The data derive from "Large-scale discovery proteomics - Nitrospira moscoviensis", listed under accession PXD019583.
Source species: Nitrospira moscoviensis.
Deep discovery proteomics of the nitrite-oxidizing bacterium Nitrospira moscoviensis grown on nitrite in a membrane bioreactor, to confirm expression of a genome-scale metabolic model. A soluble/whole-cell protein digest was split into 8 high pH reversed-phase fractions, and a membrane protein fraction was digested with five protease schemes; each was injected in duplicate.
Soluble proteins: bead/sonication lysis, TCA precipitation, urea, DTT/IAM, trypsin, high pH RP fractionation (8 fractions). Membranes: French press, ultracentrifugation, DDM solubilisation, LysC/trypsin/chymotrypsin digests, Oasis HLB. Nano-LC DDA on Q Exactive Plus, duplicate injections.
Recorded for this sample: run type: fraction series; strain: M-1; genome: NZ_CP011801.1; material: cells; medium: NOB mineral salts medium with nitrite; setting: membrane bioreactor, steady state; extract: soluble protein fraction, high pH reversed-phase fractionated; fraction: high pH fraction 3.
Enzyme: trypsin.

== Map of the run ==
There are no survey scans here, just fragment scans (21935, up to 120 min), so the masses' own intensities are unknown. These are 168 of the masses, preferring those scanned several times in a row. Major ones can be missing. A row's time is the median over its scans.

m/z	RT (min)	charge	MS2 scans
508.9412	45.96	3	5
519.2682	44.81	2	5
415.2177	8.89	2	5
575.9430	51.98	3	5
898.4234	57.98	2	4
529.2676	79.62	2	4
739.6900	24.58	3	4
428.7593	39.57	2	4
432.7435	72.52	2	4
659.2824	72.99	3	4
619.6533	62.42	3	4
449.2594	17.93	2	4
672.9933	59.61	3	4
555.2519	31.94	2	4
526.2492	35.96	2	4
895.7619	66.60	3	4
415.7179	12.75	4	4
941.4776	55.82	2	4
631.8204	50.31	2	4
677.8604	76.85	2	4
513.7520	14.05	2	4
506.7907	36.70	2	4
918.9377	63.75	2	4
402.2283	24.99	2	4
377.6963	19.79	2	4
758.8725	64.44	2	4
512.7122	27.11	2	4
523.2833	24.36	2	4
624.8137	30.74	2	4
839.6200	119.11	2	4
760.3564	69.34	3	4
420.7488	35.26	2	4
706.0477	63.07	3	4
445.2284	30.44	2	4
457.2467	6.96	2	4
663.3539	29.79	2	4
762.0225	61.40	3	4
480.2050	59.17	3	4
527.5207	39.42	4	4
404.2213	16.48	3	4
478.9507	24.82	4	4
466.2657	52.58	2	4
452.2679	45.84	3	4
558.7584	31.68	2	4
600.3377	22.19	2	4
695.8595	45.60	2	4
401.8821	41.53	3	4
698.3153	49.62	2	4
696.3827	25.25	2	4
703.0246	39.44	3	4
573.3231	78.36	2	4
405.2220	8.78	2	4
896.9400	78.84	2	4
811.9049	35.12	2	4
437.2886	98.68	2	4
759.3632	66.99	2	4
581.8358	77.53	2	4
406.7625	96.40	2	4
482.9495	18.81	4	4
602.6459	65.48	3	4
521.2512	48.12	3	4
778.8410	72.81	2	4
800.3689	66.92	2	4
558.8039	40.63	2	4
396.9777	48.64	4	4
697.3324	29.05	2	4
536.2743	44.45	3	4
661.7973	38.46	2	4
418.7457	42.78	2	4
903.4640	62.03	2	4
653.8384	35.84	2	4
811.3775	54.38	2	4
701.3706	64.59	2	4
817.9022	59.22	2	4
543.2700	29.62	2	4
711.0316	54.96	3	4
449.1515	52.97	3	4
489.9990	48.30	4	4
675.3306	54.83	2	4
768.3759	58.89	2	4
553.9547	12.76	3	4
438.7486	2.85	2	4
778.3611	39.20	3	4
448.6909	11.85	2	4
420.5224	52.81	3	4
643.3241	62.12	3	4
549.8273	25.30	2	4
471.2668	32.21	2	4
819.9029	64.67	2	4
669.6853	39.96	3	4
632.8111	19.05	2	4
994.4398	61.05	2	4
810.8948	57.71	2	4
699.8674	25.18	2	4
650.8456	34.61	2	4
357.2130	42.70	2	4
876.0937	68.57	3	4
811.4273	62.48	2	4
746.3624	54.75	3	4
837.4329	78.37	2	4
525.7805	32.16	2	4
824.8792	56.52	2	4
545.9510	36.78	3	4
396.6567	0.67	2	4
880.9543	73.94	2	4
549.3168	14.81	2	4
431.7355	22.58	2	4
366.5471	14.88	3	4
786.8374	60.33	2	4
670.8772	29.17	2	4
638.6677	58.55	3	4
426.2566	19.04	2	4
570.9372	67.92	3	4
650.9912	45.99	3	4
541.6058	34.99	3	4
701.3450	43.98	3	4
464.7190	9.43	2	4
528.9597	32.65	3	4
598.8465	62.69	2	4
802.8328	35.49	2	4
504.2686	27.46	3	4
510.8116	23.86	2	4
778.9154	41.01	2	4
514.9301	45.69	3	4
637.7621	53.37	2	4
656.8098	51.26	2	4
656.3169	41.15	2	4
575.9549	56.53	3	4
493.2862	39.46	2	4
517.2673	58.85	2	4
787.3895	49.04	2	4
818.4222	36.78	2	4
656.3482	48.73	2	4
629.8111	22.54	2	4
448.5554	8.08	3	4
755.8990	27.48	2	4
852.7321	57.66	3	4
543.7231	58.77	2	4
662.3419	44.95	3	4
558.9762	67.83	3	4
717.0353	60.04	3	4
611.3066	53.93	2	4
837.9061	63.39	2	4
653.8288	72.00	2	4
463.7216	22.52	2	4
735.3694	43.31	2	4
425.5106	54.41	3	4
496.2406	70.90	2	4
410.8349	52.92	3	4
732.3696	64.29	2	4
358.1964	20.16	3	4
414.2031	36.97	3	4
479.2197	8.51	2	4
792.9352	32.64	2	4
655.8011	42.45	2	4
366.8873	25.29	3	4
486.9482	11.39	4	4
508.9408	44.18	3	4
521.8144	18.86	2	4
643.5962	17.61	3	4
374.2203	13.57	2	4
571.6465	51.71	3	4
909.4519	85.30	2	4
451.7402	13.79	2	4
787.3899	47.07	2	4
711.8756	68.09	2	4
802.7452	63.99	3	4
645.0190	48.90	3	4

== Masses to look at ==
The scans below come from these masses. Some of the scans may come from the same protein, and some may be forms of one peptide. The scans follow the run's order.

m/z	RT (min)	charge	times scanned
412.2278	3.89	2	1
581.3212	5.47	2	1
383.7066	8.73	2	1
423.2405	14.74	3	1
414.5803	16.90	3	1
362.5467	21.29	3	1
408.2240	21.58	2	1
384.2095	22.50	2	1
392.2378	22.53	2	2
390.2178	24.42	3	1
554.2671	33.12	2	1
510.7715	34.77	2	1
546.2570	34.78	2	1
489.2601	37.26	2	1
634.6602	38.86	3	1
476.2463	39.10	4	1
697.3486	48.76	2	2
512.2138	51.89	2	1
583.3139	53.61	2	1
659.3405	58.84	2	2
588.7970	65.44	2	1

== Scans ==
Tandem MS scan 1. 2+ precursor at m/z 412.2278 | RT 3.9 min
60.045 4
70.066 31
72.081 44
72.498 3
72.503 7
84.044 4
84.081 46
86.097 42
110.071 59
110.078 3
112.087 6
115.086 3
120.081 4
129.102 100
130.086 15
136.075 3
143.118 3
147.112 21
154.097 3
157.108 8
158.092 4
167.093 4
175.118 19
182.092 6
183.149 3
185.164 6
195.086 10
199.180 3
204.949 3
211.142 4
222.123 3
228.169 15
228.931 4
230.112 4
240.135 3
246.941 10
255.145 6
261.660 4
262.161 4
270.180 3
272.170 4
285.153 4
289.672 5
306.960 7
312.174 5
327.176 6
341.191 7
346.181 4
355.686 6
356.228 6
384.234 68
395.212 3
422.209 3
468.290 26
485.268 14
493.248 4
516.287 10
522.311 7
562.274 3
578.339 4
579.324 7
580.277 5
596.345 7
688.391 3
Identified fragments: 384.234 is y3-H2O | 110.071 is imm. H | 86.097 is imm. L/I | 175.118 is y1 | 516.287 is y4 | 157.108 is y1-H2O | 112.087 is imm. R-NH3 | 355.686 is y6 2+ | 327.176 is y5 2+ | 158.092 is y1-NH3 | 143.118 is a2 | 422.209 is b4
Best candidate: IGHNLNR
Certainty: firm, 98%
From: histidine kinase (NITMOv2_2894, A0A0K2GEB0)

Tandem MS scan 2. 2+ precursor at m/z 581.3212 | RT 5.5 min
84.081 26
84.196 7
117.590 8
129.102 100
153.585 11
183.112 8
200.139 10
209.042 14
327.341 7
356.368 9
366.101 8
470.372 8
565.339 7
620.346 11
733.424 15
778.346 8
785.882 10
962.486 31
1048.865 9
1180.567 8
Identified fragments: 129.102 is y1-H2O | 84.081 is imm. K-NH3 | 733.424 is y6 | 620.346 is y5 | 200.139 is b2 | 183.112 is b2-NH3
Best candidate: AKGGDLGPYRK
Certainty: good, 90%
From: peptidylprolyl isomerase (NITMOv2_4628, A0A0K2GJH1)

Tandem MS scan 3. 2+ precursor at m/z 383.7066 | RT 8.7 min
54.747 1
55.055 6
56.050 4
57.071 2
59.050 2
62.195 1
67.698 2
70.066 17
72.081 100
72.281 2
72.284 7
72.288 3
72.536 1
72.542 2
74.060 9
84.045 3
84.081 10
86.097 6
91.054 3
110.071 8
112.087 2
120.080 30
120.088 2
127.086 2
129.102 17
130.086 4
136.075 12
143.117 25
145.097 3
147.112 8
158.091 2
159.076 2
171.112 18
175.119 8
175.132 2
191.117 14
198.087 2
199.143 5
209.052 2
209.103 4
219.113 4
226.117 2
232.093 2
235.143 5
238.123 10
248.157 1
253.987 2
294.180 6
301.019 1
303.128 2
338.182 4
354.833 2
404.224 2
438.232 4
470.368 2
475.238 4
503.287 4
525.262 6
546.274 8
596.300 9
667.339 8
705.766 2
Identified fragments: 72.081 is imm. V | 120.080 is imm. F | 143.117 is a2 | 171.112 is b2 | 129.102 is y1-H2O | 84.081 is imm. K-NH3 | 596.300 is y6 | 667.339 is y7 | 147.112 is y1 | 525.262 is y5 | 294.180 is y2 | 438.232 is y4 | 130.086 is y1-NH3 | 232.093 is int(SGS) | 159.076 is int(AS) | 303.128 is int(ASGS)
Best candidate: VAASGSFK
Certainty: firm, 99%
From: Putative RND efflux system, membrane fusion protein (NITMOv2_0021, A0A0K2G6B4)

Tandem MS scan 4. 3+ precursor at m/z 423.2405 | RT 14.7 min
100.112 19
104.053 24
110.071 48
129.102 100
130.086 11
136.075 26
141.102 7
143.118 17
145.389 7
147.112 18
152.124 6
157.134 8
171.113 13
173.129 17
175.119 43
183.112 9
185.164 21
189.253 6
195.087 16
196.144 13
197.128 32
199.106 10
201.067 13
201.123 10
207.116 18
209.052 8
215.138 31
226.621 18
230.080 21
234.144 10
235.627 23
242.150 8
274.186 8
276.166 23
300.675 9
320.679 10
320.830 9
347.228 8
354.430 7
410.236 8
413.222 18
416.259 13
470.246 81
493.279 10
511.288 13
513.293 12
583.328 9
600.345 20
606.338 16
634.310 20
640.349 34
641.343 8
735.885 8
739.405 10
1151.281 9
Identified fragments: 470.246 is y4 | 110.071 is imm. H | 175.119 is y1 | 640.349 is y6 | 215.138 is a2 | 276.166 is y2 | 235.627 is y4 2+ | 226.621 is y4-H2O 2+ | 413.222 is y3 | 207.116 is y3 2+ | 511.288 is b5-H2O | 513.293 is y10 2+ | 320.679 is y6 2+ | 583.328 is y5 | 410.236 is b4-H2O
Best candidate: ELKGTVGIGHTR
Certainty: firm, 99%
From: Glutamine--fructose-6-phosphate aminotransferase [isomerizing] (glmS, A0A0K2GGT3)

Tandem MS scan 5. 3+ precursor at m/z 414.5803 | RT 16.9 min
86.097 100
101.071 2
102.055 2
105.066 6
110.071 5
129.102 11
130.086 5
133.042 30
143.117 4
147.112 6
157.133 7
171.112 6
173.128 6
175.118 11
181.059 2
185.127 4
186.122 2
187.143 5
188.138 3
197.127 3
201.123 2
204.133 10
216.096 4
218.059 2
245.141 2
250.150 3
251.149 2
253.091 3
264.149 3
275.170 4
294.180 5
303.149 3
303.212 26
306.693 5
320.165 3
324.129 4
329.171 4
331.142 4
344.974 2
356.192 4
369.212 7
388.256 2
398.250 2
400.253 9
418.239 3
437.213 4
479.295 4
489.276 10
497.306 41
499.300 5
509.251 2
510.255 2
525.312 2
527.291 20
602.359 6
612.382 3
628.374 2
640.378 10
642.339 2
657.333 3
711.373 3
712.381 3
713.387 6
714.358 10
Identified fragments: 86.097 is imm. L/I | 303.212 is y2 | 527.291 is b4 | 175.118 is y1 | 640.378 is b5 | 489.276 is y4 | 157.133 is int(LA-CO) | 602.359 is y5 | 499.300 is a4 | 185.127 is int(LA) | 418.239 is y3 | 264.149 is b4 2+ | 612.382 is a5 | 245.141 is y4 2+ | 101.071 is imm. Q | 102.055 is imm. E | 398.250 is b3
Best candidate: LRQELLADKR
Certainty: firm, 99%
From: peptidylprolyl isomerase (NITMOv2_4628, A0A0K2GJH1)

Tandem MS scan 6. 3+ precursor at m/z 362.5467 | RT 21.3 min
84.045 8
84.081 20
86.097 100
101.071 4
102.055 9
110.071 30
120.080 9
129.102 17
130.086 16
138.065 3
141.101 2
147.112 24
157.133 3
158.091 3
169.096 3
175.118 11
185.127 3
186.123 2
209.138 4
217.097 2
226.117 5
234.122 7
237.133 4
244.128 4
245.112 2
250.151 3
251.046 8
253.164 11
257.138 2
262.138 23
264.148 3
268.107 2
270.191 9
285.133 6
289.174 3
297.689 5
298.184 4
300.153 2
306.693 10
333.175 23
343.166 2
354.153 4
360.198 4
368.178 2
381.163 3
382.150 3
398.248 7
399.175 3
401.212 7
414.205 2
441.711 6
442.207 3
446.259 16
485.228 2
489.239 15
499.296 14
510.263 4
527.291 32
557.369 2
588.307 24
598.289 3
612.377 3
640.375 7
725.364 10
Compared with scan 5, the neutral mass is about 156.10 Da lighter. Shared peaks include scan 5's b3, b4, b4 2+ and b5. Moved by the same mass: scan 5's y2 to 147.112 (y1 here), y3 to 262.138 (y2 here), y4 to 333.175 (y3 here), y5 to 446.259 (y4 here).
Identified fragments: 86.097 is imm. L/I | 527.291 is b4 | 147.112 is y1 | 262.138 is y2 | 333.175 is y3 | 84.081 is imm. K-NH3 | 129.102 is y1-H2O | 446.259 is y4 | 130.086 is y1-NH3 | 499.296 is a4 | 253.164 is b2-NH3 | 102.055 is imm. E | 270.191 is b2 | 84.045 is imm. E-H2O | 398.248 is b3 | 640.375 is b5 | 244.128 is y2-H2O | 510.263 is b4-NH3 | 101.071 is imm. Q | 157.133 is int(LA-CO) | 612.377 is a5 | 185.127 is int(LA) | 264.148 is b4 2+ | 245.112 is y2-NH3 | 300.153 is int(LAD) | 414.205 is int(RQE)
Best candidate: LRQELLADK
Certainty: firm, 99%
From: peptidylprolyl isomerase (NITMOv2_4628, A0A0K2GJH1)
Probably mixed in: VNFHVENAR/3 at m/z 362.52, with 175.118 is y1 | 360.198 is y3 | 489.239 is y4 | 588.307 is y5 | 725.364 is y6

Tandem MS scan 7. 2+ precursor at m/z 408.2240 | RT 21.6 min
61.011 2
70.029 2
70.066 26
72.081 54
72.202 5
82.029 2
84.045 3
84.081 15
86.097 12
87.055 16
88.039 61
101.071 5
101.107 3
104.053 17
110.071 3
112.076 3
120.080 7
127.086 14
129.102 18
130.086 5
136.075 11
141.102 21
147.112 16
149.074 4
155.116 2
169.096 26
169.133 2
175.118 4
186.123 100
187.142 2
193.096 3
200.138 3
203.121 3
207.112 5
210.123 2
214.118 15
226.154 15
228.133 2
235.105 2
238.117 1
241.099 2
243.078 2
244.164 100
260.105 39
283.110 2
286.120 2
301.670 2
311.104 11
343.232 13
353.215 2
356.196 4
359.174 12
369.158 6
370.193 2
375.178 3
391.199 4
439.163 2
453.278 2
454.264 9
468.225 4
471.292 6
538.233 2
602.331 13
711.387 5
Identified fragments: 186.123 is a2 | 244.164 is y2 | 72.081 is imm. V | 260.105 is int(MQ) | 70.066 is imm. P | 129.102 is y1-H2O | 104.053 is imm. M | 87.055 is a1 | 147.112 is y1 | 226.154 is y2-H2O | 84.081 is imm. K-NH3 | 214.118 is b2 | 343.232 is y3 | 602.331 is y5 | 359.174 is int(VMQ) | 454.264 is y4-NH3 | 471.292 is y4 | 130.086 is y1-NH3 | 101.071 is imm. Q | 200.138 is int(QV-CO) | 101.107 is imm. K | 84.045 is imm. Q-NH3 | 228.133 is int(QV) | 453.278 is y4-H2O | 301.670 is y5 2+
Best candidate: NVMQVPK
Certainty: firm, 99%
From: Large ribosomal subunit protein uL5 (rplE, A0A0K2G9J7)

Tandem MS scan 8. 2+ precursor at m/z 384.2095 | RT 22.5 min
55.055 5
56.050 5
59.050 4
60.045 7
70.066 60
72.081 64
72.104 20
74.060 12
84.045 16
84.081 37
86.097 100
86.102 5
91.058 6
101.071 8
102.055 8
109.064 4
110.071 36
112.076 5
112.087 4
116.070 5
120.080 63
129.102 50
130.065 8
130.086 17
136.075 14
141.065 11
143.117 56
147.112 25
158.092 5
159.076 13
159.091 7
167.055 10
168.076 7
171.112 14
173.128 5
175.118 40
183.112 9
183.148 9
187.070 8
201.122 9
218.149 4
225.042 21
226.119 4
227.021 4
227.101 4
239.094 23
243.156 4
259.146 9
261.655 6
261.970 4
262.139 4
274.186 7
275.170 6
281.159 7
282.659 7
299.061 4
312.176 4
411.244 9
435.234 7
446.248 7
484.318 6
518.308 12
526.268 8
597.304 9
Identified fragments: 86.097 is imm. L/I | 72.081 is imm. V | 143.117 is a2 | 175.118 is y1 | 110.071 is imm. H | 171.112 is b2 | 411.244 is y3 | 597.304 is y5 | 526.268 is y4 | 158.092 is y1-NH3 | 112.087 is imm. R-NH3 | 312.176 is y2
Best candidate: GLADVHR
Certainty: fair, 70%
From: Putative RND efflux system, membrane fusion protein (NITMOv2_0021, A0A0K2G6B4), if the peptide is right

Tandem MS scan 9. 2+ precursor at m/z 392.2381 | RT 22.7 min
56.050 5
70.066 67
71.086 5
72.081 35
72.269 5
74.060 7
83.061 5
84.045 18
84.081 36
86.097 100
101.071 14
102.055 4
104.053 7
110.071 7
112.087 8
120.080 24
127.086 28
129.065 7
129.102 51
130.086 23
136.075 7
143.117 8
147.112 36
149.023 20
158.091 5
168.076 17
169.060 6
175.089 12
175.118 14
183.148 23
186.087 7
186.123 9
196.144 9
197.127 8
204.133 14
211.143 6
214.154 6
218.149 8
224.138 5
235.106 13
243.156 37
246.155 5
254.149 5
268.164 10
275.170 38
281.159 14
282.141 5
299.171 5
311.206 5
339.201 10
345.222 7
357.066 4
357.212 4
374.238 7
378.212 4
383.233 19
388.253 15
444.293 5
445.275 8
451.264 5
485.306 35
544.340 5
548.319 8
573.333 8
Identified fragments: 86.097 is imm. L/I | 70.066 is imm. P | 129.102 is y1-H2O | 275.170 is y3 | 243.156 is y5 2+ | 84.081 is imm. K-NH3 | 147.112 is y1 | 485.306 is y5 | 183.148 is int(LP-CO) | 130.086 is y1-NH3 | 383.233 is parent-H2O 2+ | 84.045 is imm. Q-NH3 | 168.076 is b2-H2O | 388.253 is y4 | 281.159 is b3-H2O | 101.071 is a1 | 339.201 is int(PIGA) | 268.164 is int(GLP) | 548.319 is b6-H2O | 218.149 is y2 | 186.087 is b2 | 129.065 is int(GA) | 169.060 is b2-NH3 | 211.143 is int(LP) | 158.091 is a2 | 282.141 is b3-NH3 | 299.171 is b3 | 378.212 is b4-H2O
Best candidate: QGLPIGAK
Certainty: firm, 99%
From: Large ribosomal subunit protein uL5 (rplE, A0A0K2G9J7)

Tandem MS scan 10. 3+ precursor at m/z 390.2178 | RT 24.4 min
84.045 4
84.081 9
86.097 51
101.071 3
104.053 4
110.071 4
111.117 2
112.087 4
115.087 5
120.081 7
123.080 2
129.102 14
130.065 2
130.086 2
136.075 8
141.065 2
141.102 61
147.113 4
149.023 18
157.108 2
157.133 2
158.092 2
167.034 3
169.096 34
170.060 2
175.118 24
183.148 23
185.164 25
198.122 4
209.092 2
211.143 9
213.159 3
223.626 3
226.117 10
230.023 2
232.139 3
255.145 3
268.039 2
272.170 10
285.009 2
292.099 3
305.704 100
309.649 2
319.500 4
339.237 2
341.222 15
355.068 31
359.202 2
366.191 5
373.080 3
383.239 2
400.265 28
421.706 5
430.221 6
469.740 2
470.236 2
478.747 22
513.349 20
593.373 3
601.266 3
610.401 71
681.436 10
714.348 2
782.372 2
Identified fragments: 86.097 is imm. L/I | 185.164 is a2 | 175.118 is y1 | 478.747 is y8 2+ | 430.221 is y7 2+ | 421.706 is y7-NH3 2+ | 366.191 is y6 2+ | 112.087 is imm. R-NH3 | 84.045 is imm. Q-NH3 | 319.500 is y8 3+ | 213.159 is b2 | 101.071 is imm. Q | 601.266 is y5-NH3 | 223.626 is y3 2+ | 714.348 is y6-NH3 | 157.108 is y1-H2O | 469.740 is y8-H2O 2+ | 470.236 is y8-NH3 2+ | 158.092 is y1-NH3 | 309.649 is y5 2+
Best candidate: VIPQIGDRDR
Certainty: firm, 99%
From: Multidrug efflux system protein (NITMOv2_0022, A0A0K2G680)

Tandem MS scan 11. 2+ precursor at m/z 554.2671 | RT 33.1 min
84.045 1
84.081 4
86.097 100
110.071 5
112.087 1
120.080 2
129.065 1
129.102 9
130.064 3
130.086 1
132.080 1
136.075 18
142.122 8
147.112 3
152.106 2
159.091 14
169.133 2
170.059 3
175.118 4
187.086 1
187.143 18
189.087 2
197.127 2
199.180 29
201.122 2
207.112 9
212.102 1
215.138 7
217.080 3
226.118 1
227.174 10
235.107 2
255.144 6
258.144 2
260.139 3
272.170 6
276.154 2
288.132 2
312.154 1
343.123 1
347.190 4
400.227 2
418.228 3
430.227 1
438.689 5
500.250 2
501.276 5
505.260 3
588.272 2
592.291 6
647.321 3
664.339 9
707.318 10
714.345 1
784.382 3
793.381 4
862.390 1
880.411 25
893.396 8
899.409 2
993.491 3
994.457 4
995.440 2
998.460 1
Identified fragments: 86.097 is imm. L/I | 187.143 is a2 | 159.091 is imm. W | 707.318 is y7 | 129.102 is y1-H2O | 893.396 is y8 | 215.138 is b2 | 592.291 is y6 | 438.689 is y8-NH3 2+ | 84.081 is imm. K-NH3 | 347.190 is y3 | 147.112 is y1 | 418.228 is y4 | 505.260 is y5 | 276.154 is y2 | 258.144 is y2-H2O | 288.132 is y6-NH3 2+ | 197.127 is b2-H2O | 130.086 is y1-NH3 | 84.045 is imm. E-H2O
Best candidate: ITWDSSAAEK
Certainty: firm, 99%
From: Glutamine--fructose-6-phosphate aminotransferase [isomerizing] (glmS, A0A0K2GGT3)
Probably mixed in: ILSEYTQPR/2 at m/z 553.79, with 175.118 is y1 | 227.174 is b2 | 272.170 is y2 | 400.227 is y3 | 501.276 is y4 | 664.339 is y5 | 793.381 is y6 | 880.411 is y7 | 993.491 is y8

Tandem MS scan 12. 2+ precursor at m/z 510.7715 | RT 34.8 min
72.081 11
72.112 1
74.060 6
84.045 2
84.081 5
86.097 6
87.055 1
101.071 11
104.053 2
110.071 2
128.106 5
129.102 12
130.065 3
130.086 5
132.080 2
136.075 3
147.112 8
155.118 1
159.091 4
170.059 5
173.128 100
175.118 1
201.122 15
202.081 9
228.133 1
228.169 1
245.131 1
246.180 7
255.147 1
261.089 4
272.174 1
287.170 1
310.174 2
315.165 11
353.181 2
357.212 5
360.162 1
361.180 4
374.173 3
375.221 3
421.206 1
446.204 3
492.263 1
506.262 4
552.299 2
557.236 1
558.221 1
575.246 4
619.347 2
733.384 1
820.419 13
Identified fragments: 173.128 is a2 | 201.122 is b2 | 820.419 is y7 | 129.102 is y1-H2O | 315.165 is int(SNL) | 72.081 is imm. V | 202.081 is int(SN) | 147.112 is y1 | 246.180 is y2 | 74.060 is a1 | 86.097 is imm. L/I | 357.212 is y3-H2O | 84.081 is imm. K-NH3 | 130.086 is y1-NH3 | 261.089 is int(ME) | 506.262 is y4 | 375.221 is y3 | 374.173 is int(LME) | 446.204 is int(SNLM) | 310.174 is y5 2+ | 619.347 is y5 | 84.045 is imm. E-H2O | 104.053 is imm. M | 245.131 is int(LM) | 733.384 is y6 | 228.133 is int(NL) | 228.169 is y2-H2O | 87.055 is imm. N
Best candidate: TVSNLMEVK
Certainty: firm, 99%
From: Glutamine--fructose-6-phosphate aminotransferase [isomerizing] (glmS, A0A0K2GGT3)

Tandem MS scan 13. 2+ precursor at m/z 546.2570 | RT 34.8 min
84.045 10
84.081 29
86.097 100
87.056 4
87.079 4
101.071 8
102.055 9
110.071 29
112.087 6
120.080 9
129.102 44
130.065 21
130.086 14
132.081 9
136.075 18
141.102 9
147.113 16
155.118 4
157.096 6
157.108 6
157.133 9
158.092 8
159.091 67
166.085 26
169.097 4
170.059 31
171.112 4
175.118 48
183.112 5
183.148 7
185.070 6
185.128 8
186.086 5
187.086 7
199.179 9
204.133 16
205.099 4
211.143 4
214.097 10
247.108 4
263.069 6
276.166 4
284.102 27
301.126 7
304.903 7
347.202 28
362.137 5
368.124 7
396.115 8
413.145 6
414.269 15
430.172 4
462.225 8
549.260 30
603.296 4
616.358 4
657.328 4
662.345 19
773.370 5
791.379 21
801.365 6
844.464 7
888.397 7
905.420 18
Identified fragments: 86.097 is imm. L/I | 159.091 is imm. W | 175.118 is y1 | 549.260 is y5 | 347.202 is y3 | 284.102 is b2-NH3 | 791.379 is y7 | 662.345 is y6 | 905.420 is y8 | 84.045 is imm. E-H2O | 102.055 is imm. E | 158.092 is y1-NH3 | 462.225 is y4 | 888.397 is y8-NH3 | 301.126 is b2 | 413.145 is b3-NH3 | 112.087 is imm. R-NH3 | 157.108 is y1-H2O | 773.370 is y7-H2O | 430.172 is b3 | 276.166 is y2 | 87.056 is imm. N
Best candidate: WNELSDATR
Certainty: firm, 99%
From: peptidylprolyl isomerase (NITMOv2_4628, A0A0K2GJH1)

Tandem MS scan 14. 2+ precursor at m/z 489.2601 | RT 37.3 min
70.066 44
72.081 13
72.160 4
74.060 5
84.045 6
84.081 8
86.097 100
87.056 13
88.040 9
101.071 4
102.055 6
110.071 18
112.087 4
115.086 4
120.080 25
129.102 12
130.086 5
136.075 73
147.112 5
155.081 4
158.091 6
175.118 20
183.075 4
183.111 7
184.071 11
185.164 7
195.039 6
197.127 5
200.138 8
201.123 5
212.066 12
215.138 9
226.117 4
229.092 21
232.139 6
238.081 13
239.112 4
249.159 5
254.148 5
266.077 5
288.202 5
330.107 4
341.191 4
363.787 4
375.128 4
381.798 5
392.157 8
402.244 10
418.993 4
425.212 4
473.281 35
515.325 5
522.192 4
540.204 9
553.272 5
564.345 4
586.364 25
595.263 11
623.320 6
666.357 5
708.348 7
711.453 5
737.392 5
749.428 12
Identified fragments: 86.097 is imm. L/I | 136.075 is imm. Y | 473.281 is y5 | 586.364 is y6 | 229.092 is b2 | 175.118 is y1 | 72.081 is imm. V | 87.056 is a1 | 212.066 is b2-NH3 | 749.428 is y7 | 402.244 is y4 | 392.157 is b3 | 158.091 is y1-NH3 | 232.139 is y2 | 112.087 is imm. R-NH3 | 375.128 is b3-NH3
Best candidate: NNYLAAVGR
Certainty: firm, 99%
From: Multidrug efflux system protein (NITMOv2_0022, A0A0K2G680)

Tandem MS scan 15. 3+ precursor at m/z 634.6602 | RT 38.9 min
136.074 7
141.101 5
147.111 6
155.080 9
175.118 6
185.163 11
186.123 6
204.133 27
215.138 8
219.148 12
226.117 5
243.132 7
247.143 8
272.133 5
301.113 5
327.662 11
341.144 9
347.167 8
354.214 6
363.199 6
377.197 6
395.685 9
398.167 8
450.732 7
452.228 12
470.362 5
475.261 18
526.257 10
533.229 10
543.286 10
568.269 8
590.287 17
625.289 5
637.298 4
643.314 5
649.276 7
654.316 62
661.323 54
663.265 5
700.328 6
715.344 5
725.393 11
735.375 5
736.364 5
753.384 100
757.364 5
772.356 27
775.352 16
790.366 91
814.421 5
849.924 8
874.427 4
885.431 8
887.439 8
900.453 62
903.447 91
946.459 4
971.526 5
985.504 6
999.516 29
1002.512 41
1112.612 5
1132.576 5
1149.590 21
Identified fragments: 753.384 is b8 | 903.447 is y8 | 790.366 is y7 | 900.453 is b9 | 654.316 is b7 | 661.323 is y6 | 1002.512 is y9 | 999.516 is b10 | 772.356 is y7-H2O | 204.133 is y2 | 1149.590 is y10 | 475.261 is y4 | 590.287 is y5 | 452.228 is y8 2+ | 219.148 is int(VF-CO) | 327.662 is b7 2+ | 725.393 is a8 | 526.257 is b6 | 341.144 is int(PAGD) | 395.685 is y7 2+ | 155.080 is int(GP) | 887.439 is y17 2+ | 247.143 is int(VF) | 568.269 is int(PAGDQV) | 885.431 is y8-H2O | 215.138 is int(IE-CO) | 849.924 is b16 2+ | 243.132 is int(IE) | 450.732 is b9 2+ | 147.111 is y1 | 377.197 is b8 2+ | 354.214 is b4 | 186.123 is b2 | 301.113 is int(GDQ) | 272.133 is int(DR) | 971.526 is a10 | 226.117 is int(GPA) | 736.364 is b8-NH3 | 1112.612 is b11 | 735.375 is b8-H2O | 643.314 is y6-H2O | 637.298 is b7-NH3
Best candidate: KGPAGDQVFVIEADRDGK
Certainty: firm, 99%
From: Putative RND efflux system, membrane fusion protein (NITMOv2_0021, A0A0K2G6B4)

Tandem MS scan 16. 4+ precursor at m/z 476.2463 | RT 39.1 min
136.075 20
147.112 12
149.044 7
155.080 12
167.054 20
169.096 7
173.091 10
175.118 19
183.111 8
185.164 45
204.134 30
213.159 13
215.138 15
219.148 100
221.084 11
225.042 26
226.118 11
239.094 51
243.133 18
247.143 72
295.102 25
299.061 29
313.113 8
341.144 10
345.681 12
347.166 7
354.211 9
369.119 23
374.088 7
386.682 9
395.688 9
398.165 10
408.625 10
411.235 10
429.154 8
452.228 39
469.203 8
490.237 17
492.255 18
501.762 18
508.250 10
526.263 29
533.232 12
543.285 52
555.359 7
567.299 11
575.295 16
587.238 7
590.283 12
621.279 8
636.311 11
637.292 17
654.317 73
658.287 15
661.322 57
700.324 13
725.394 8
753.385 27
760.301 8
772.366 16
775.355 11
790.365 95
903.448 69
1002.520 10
The same neutral mass as scan 15, at another charge and at about the same time. Shared peaks include scan 15's y2, y5, y6, y7, y7 2+, y8, y8 2+ and y9.
Identified fragments: 219.148 is int(VF-CO) | 790.365 is y7 | 654.317 is b7 | 247.143 is int(VF) | 903.448 is y8 | 661.322 is y6 | 185.164 is int(VI-CO) | 452.228 is y8 2+ | 204.134 is y2 | 526.263 is b6 | 753.385 is b8 | 501.762 is y9 2+ | 243.133 is int(IE) | 637.292 is b7-NH3 | 575.295 is y10 2+ | 215.138 is int(IE-CO) | 213.159 is int(VI) | 155.080 is int(GP) | 590.283 is y5 | 147.112 is y1 | 226.118 is int(GPA) | 636.311 is b7-H2O | 508.250 is b6-H2O | 341.144 is int(PAGD) | 411.235 is b5 | 1002.520 is y9 | 386.682 is y7-H2O 2+ | 354.211 is b4 | 395.688 is y7 2+ | 469.203 is int(PAGDQ) | 725.394 is a8 | 169.096 is b2-NH3
Best candidate: KGPAGDQVFVIEADRDGK
Certainty: firm, 99%
From: Putative RND efflux system, membrane fusion protein (NITMOv2_0021, A0A0K2G6B4)

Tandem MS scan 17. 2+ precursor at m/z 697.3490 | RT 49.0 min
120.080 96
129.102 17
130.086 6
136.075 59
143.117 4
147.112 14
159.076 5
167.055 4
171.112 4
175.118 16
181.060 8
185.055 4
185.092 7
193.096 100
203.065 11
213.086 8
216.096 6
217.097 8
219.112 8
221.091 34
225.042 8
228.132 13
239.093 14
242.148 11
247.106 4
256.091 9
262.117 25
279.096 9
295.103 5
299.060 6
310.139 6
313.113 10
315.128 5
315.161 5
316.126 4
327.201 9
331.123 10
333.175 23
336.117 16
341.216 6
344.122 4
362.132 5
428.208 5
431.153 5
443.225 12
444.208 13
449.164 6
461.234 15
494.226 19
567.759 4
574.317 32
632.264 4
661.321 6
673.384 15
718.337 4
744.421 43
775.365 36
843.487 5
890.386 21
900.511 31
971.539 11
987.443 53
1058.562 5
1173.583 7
Identified fragments: 193.096 is a2 | 136.075 is imm. Y | 744.421 is y7 | 221.091 is b2 | 574.317 is y5 | 900.511 is y9 | 333.175 is y3 | 129.102 is y1-H2O | 336.117 is b3 | 461.234 is y4 | 673.384 is y6 | 147.112 is y1 | 444.208 is y4-NH3 | 228.132 is int(AGV) | 443.225 is y4-H2O | 203.065 is int(DS) | 971.539 is y10 | 242.148 is int(LQ) | 331.123 is int(DSAG) | 327.201 is int(GVAV) | 279.096 is int(YD) | 216.096 is int(SAG) | 130.086 is y1-NH3 | 341.216 is int(VLQ) | 315.128 is int(QGE) | 843.487 is y8 | 159.076 is int(SA) | 428.208 is int(LQGE) | 315.161 is y3-H2O | 143.117 is int(VA-CO) | 171.112 is int(VA) | 185.055 is int(DS-H2O) | 632.264 is b7-H2O
Best candidate: GYDSAGVAVLQGEK
Certainty: firm, 99%
From: Glutamine--fructose-6-phosphate aminotransferase [isomerizing] (glmS, A0A0K2GGT3)

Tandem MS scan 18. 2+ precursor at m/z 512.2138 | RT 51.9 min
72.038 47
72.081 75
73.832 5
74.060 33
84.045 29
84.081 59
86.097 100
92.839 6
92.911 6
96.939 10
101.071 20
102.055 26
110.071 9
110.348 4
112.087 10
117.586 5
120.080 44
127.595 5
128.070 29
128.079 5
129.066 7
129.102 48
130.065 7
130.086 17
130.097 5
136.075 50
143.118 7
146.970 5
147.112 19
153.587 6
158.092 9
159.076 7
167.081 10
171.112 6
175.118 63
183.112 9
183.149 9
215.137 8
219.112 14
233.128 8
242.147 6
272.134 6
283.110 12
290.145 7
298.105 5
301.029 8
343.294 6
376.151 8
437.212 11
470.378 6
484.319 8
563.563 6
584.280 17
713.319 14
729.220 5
Identified fragments: 175.118 is y1 | 136.075 is imm. Y | 120.080 is imm. F | 84.045 is imm. E-H2O | 102.055 is imm. E | 584.280 is y4 | 713.319 is y5 | 283.110 is a2 | 437.212 is y3 | 112.087 is imm. R-NH3 | 158.092 is y1-NH3 | 376.151 is b3-CH4SO | 290.145 is y2 | 272.134 is y2-H2O
Best candidate: M[+15.9949]YEFFDR
Certainty: firm, 99%
From: Large ribosomal subunit protein uL5 (rplE, A0A0K2G9J7)

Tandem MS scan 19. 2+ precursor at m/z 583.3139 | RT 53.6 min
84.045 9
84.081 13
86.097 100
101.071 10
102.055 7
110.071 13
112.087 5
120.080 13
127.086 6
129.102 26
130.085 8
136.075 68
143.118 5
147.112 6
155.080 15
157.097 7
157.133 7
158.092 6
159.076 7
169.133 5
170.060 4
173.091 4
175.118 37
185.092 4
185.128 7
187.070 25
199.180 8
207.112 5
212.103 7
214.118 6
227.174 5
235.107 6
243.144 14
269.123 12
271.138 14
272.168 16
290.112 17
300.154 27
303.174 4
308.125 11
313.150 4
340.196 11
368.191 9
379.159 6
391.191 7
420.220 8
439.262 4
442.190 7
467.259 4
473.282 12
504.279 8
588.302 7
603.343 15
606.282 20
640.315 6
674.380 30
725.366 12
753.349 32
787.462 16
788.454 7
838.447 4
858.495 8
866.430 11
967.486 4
Identified fragments: 86.097 is imm. L/I | 136.075 is imm. Y | 175.118 is y1 | 674.380 is y6 | 290.112 is b3-H2O | 787.462 is y7 | 603.343 is y5 | 308.125 is b3 | 84.045 is imm. E-H2O | 858.495 is y8 | 504.279 is y4 | 102.055 is imm. E | 185.128 is int(AL) | 391.191 is y3 | 157.133 is int(AL-CO) | 379.159 is b4 | 235.107 is int(YA) | 158.092 is y1-NH3 | 207.112 is int(YA-CO) | 112.087 is imm. R-NH3
Best candidate: GSYALAVISER
Certainty: firm, 99%
From: Glutamine--fructose-6-phosphate aminotransferase [isomerizing] (glmS, A0A0K2GGT3)
Probably mixed in: DALLFGESASR/2 at m/z 583.29, with 187.070 is b2 | 300.154 is b3 | 420.220 is y4 | 606.282 is y6 | 753.349 is y7 | 866.430 is y8

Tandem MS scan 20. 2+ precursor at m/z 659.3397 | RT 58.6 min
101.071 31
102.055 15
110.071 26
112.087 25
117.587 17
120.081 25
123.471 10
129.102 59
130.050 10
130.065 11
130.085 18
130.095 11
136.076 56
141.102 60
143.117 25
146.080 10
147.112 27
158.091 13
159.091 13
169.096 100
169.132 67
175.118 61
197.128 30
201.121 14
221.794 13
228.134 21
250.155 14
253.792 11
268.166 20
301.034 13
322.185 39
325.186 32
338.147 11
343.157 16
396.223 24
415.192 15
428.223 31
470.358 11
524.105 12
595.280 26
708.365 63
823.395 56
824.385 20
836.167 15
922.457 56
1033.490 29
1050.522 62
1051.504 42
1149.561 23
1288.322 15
Identified fragments: 169.096 is b2 | 169.132 is int(PV-CO) | 708.365 is y6 | 1050.522 is y9 | 175.118 is y1 | 141.102 is a2 | 823.395 is y7 | 922.457 is y8 | 322.185 is y2 | 325.186 is int(PVQ) | 101.071 is imm. Q | 197.128 is int(PV) | 1033.490 is y9-NH3 | 595.280 is y5 | 112.087 is imm. R-NH3 | 120.081 is imm. F | 396.223 is b4 | 228.134 is int(VQ) | 268.166 is b3 | 102.055 is imm. E | 250.155 is b3-H2O | 158.091 is y1-NH3
Best candidate: APVQVDIGSEFR
Certainty: firm, 99%
From: Glutamine--fructose-6-phosphate aminotransferase [isomerizing] (glmS, A0A0K2GGT3)

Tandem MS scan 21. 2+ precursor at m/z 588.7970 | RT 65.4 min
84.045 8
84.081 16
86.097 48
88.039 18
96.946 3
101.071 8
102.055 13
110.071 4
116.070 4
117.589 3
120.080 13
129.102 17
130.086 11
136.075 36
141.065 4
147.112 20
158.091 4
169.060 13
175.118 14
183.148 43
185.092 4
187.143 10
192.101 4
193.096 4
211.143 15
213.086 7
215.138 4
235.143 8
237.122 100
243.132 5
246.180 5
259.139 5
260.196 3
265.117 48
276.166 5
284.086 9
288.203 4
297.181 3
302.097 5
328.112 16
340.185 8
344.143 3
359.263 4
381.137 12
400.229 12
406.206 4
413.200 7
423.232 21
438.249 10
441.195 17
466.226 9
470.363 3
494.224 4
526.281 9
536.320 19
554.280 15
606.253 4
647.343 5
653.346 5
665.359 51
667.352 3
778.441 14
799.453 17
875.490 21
Identified fragments: 665.359 is y5 | 86.097 is imm. L/I | 423.232 is y3 | 875.490 is y7 | 536.320 is y4 | 88.039 is imm. D | 778.441 is y6 | 175.118 is y1 | 169.060 is b2-H2O | 102.055 is a1 | 120.080 is imm. F | 381.137 is b4-H2O | 438.249 is y7 2+ | 284.086 is b3-H2O | 84.045 is imm. E-H2O | 340.185 is int(PIE) | 276.166 is y2 | 259.139 is y2-NH3 | 647.343 is y5-H2O | 302.097 is b3 | 406.206 is y3-NH3 | 158.091 is y1-NH3 | 494.224 is b5-H2O
Best candidate: EGDPIEIFTR
Certainty: firm, 99%
From: Putative RND efflux system, membrane fusion protein (NITMOv2_0021, A0A0K2G6B4)

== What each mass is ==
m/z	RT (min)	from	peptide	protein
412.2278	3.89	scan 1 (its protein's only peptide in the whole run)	IGHNLNR	histidine kinase (A0A0K2GEB0) (rests on one peptide)
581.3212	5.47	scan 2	AKGGDLGPYRK	peptidylprolyl isomerase (A0A0K2GJH1)
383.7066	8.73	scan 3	VAASGSFK	Putative RND efflux system, membrane fusion protein (A0A0K2G6B4)
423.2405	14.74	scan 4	ELKGTVGIGHTR	glmS
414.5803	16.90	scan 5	LRQELLADKR	peptidylprolyl isomerase (A0A0K2GJH1)
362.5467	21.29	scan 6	LRQELLADK	peptidylprolyl isomerase (A0A0K2GJH1)
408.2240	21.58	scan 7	NVMQVPK	rplE
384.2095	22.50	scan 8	GLADVHR (uncertain)	Putative RND efflux system, membrane fusion protein (A0A0K2G6B4), if the peptide is right
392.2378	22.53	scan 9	QGLPIGAK	rplE
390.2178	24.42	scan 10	VIPQIGDRDR	Multidrug efflux system protein (A0A0K2G680)
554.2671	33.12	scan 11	ITWDSSAAEK	glmS
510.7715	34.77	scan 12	TVSNLMEVK	glmS
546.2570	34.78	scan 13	WNELSDATR	peptidylprolyl isomerase (A0A0K2GJH1)
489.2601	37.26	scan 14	NNYLAAVGR	Multidrug efflux system protein (A0A0K2G680)
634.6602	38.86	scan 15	KGPAGDQVFVIEADRDGK	Putative RND efflux system, membrane fusion protein (A0A0K2G6B4)
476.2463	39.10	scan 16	KGPAGDQVFVIEADRDGK	Putative RND efflux system, membrane fusion protein (A0A0K2G6B4)
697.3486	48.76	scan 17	GYDSAGVAVLQGEK	glmS
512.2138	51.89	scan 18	M[+15.9949]YEFFDR	rplE
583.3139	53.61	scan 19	GSYALAVISER	glmS
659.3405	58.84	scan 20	APVQVDIGSEFR	glmS
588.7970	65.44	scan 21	EGDPIEIFTR	Putative RND efflux system, membrane fusion protein (A0A0K2G6B4)

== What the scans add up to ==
- Scans 2, 5, 6 and 13: 4 peptides of peptidylprolyl isomerase (NITMOv2_4628, A0A0K2GJH1). These scans cover residues 53-61, 188-198 and 250-259 of its 292 residues.
- Scans 3, 15, 16 and 21: 3 peptides of Putative RND efflux system, membrane fusion protein (NITMOv2_0021, A0A0K2G6B4). These scans cover residues 221-230, 295-312 and 342-349 of its 375 residues. Scan 8 may belong here too.
- Scans 4, 11, 12, 17, 19 and 20: 6 peptides of Glutamine--fructose-6-phosphate aminotransferase [isomerizing] (glmS, A0A0K2GGT3). These scans cover residues 28-41, 62-73, 154-164, 236-245, 321-332 and 530-538 of its 609 residues.
- Scans 7, 9 and 18: 3 peptides of Large ribosomal subunit protein uL5 (rplE, A0A0K2G9J7). These scans cover residues 60-66, 117-124 and 132-138 of its 215 residues.
- Scans 10 and 14: 2 peptides of Multidrug efflux system protein (NITMOv2_0022, A0A0K2G680). These scans cover residues 212-220 and 743-752 of its 1031 residues.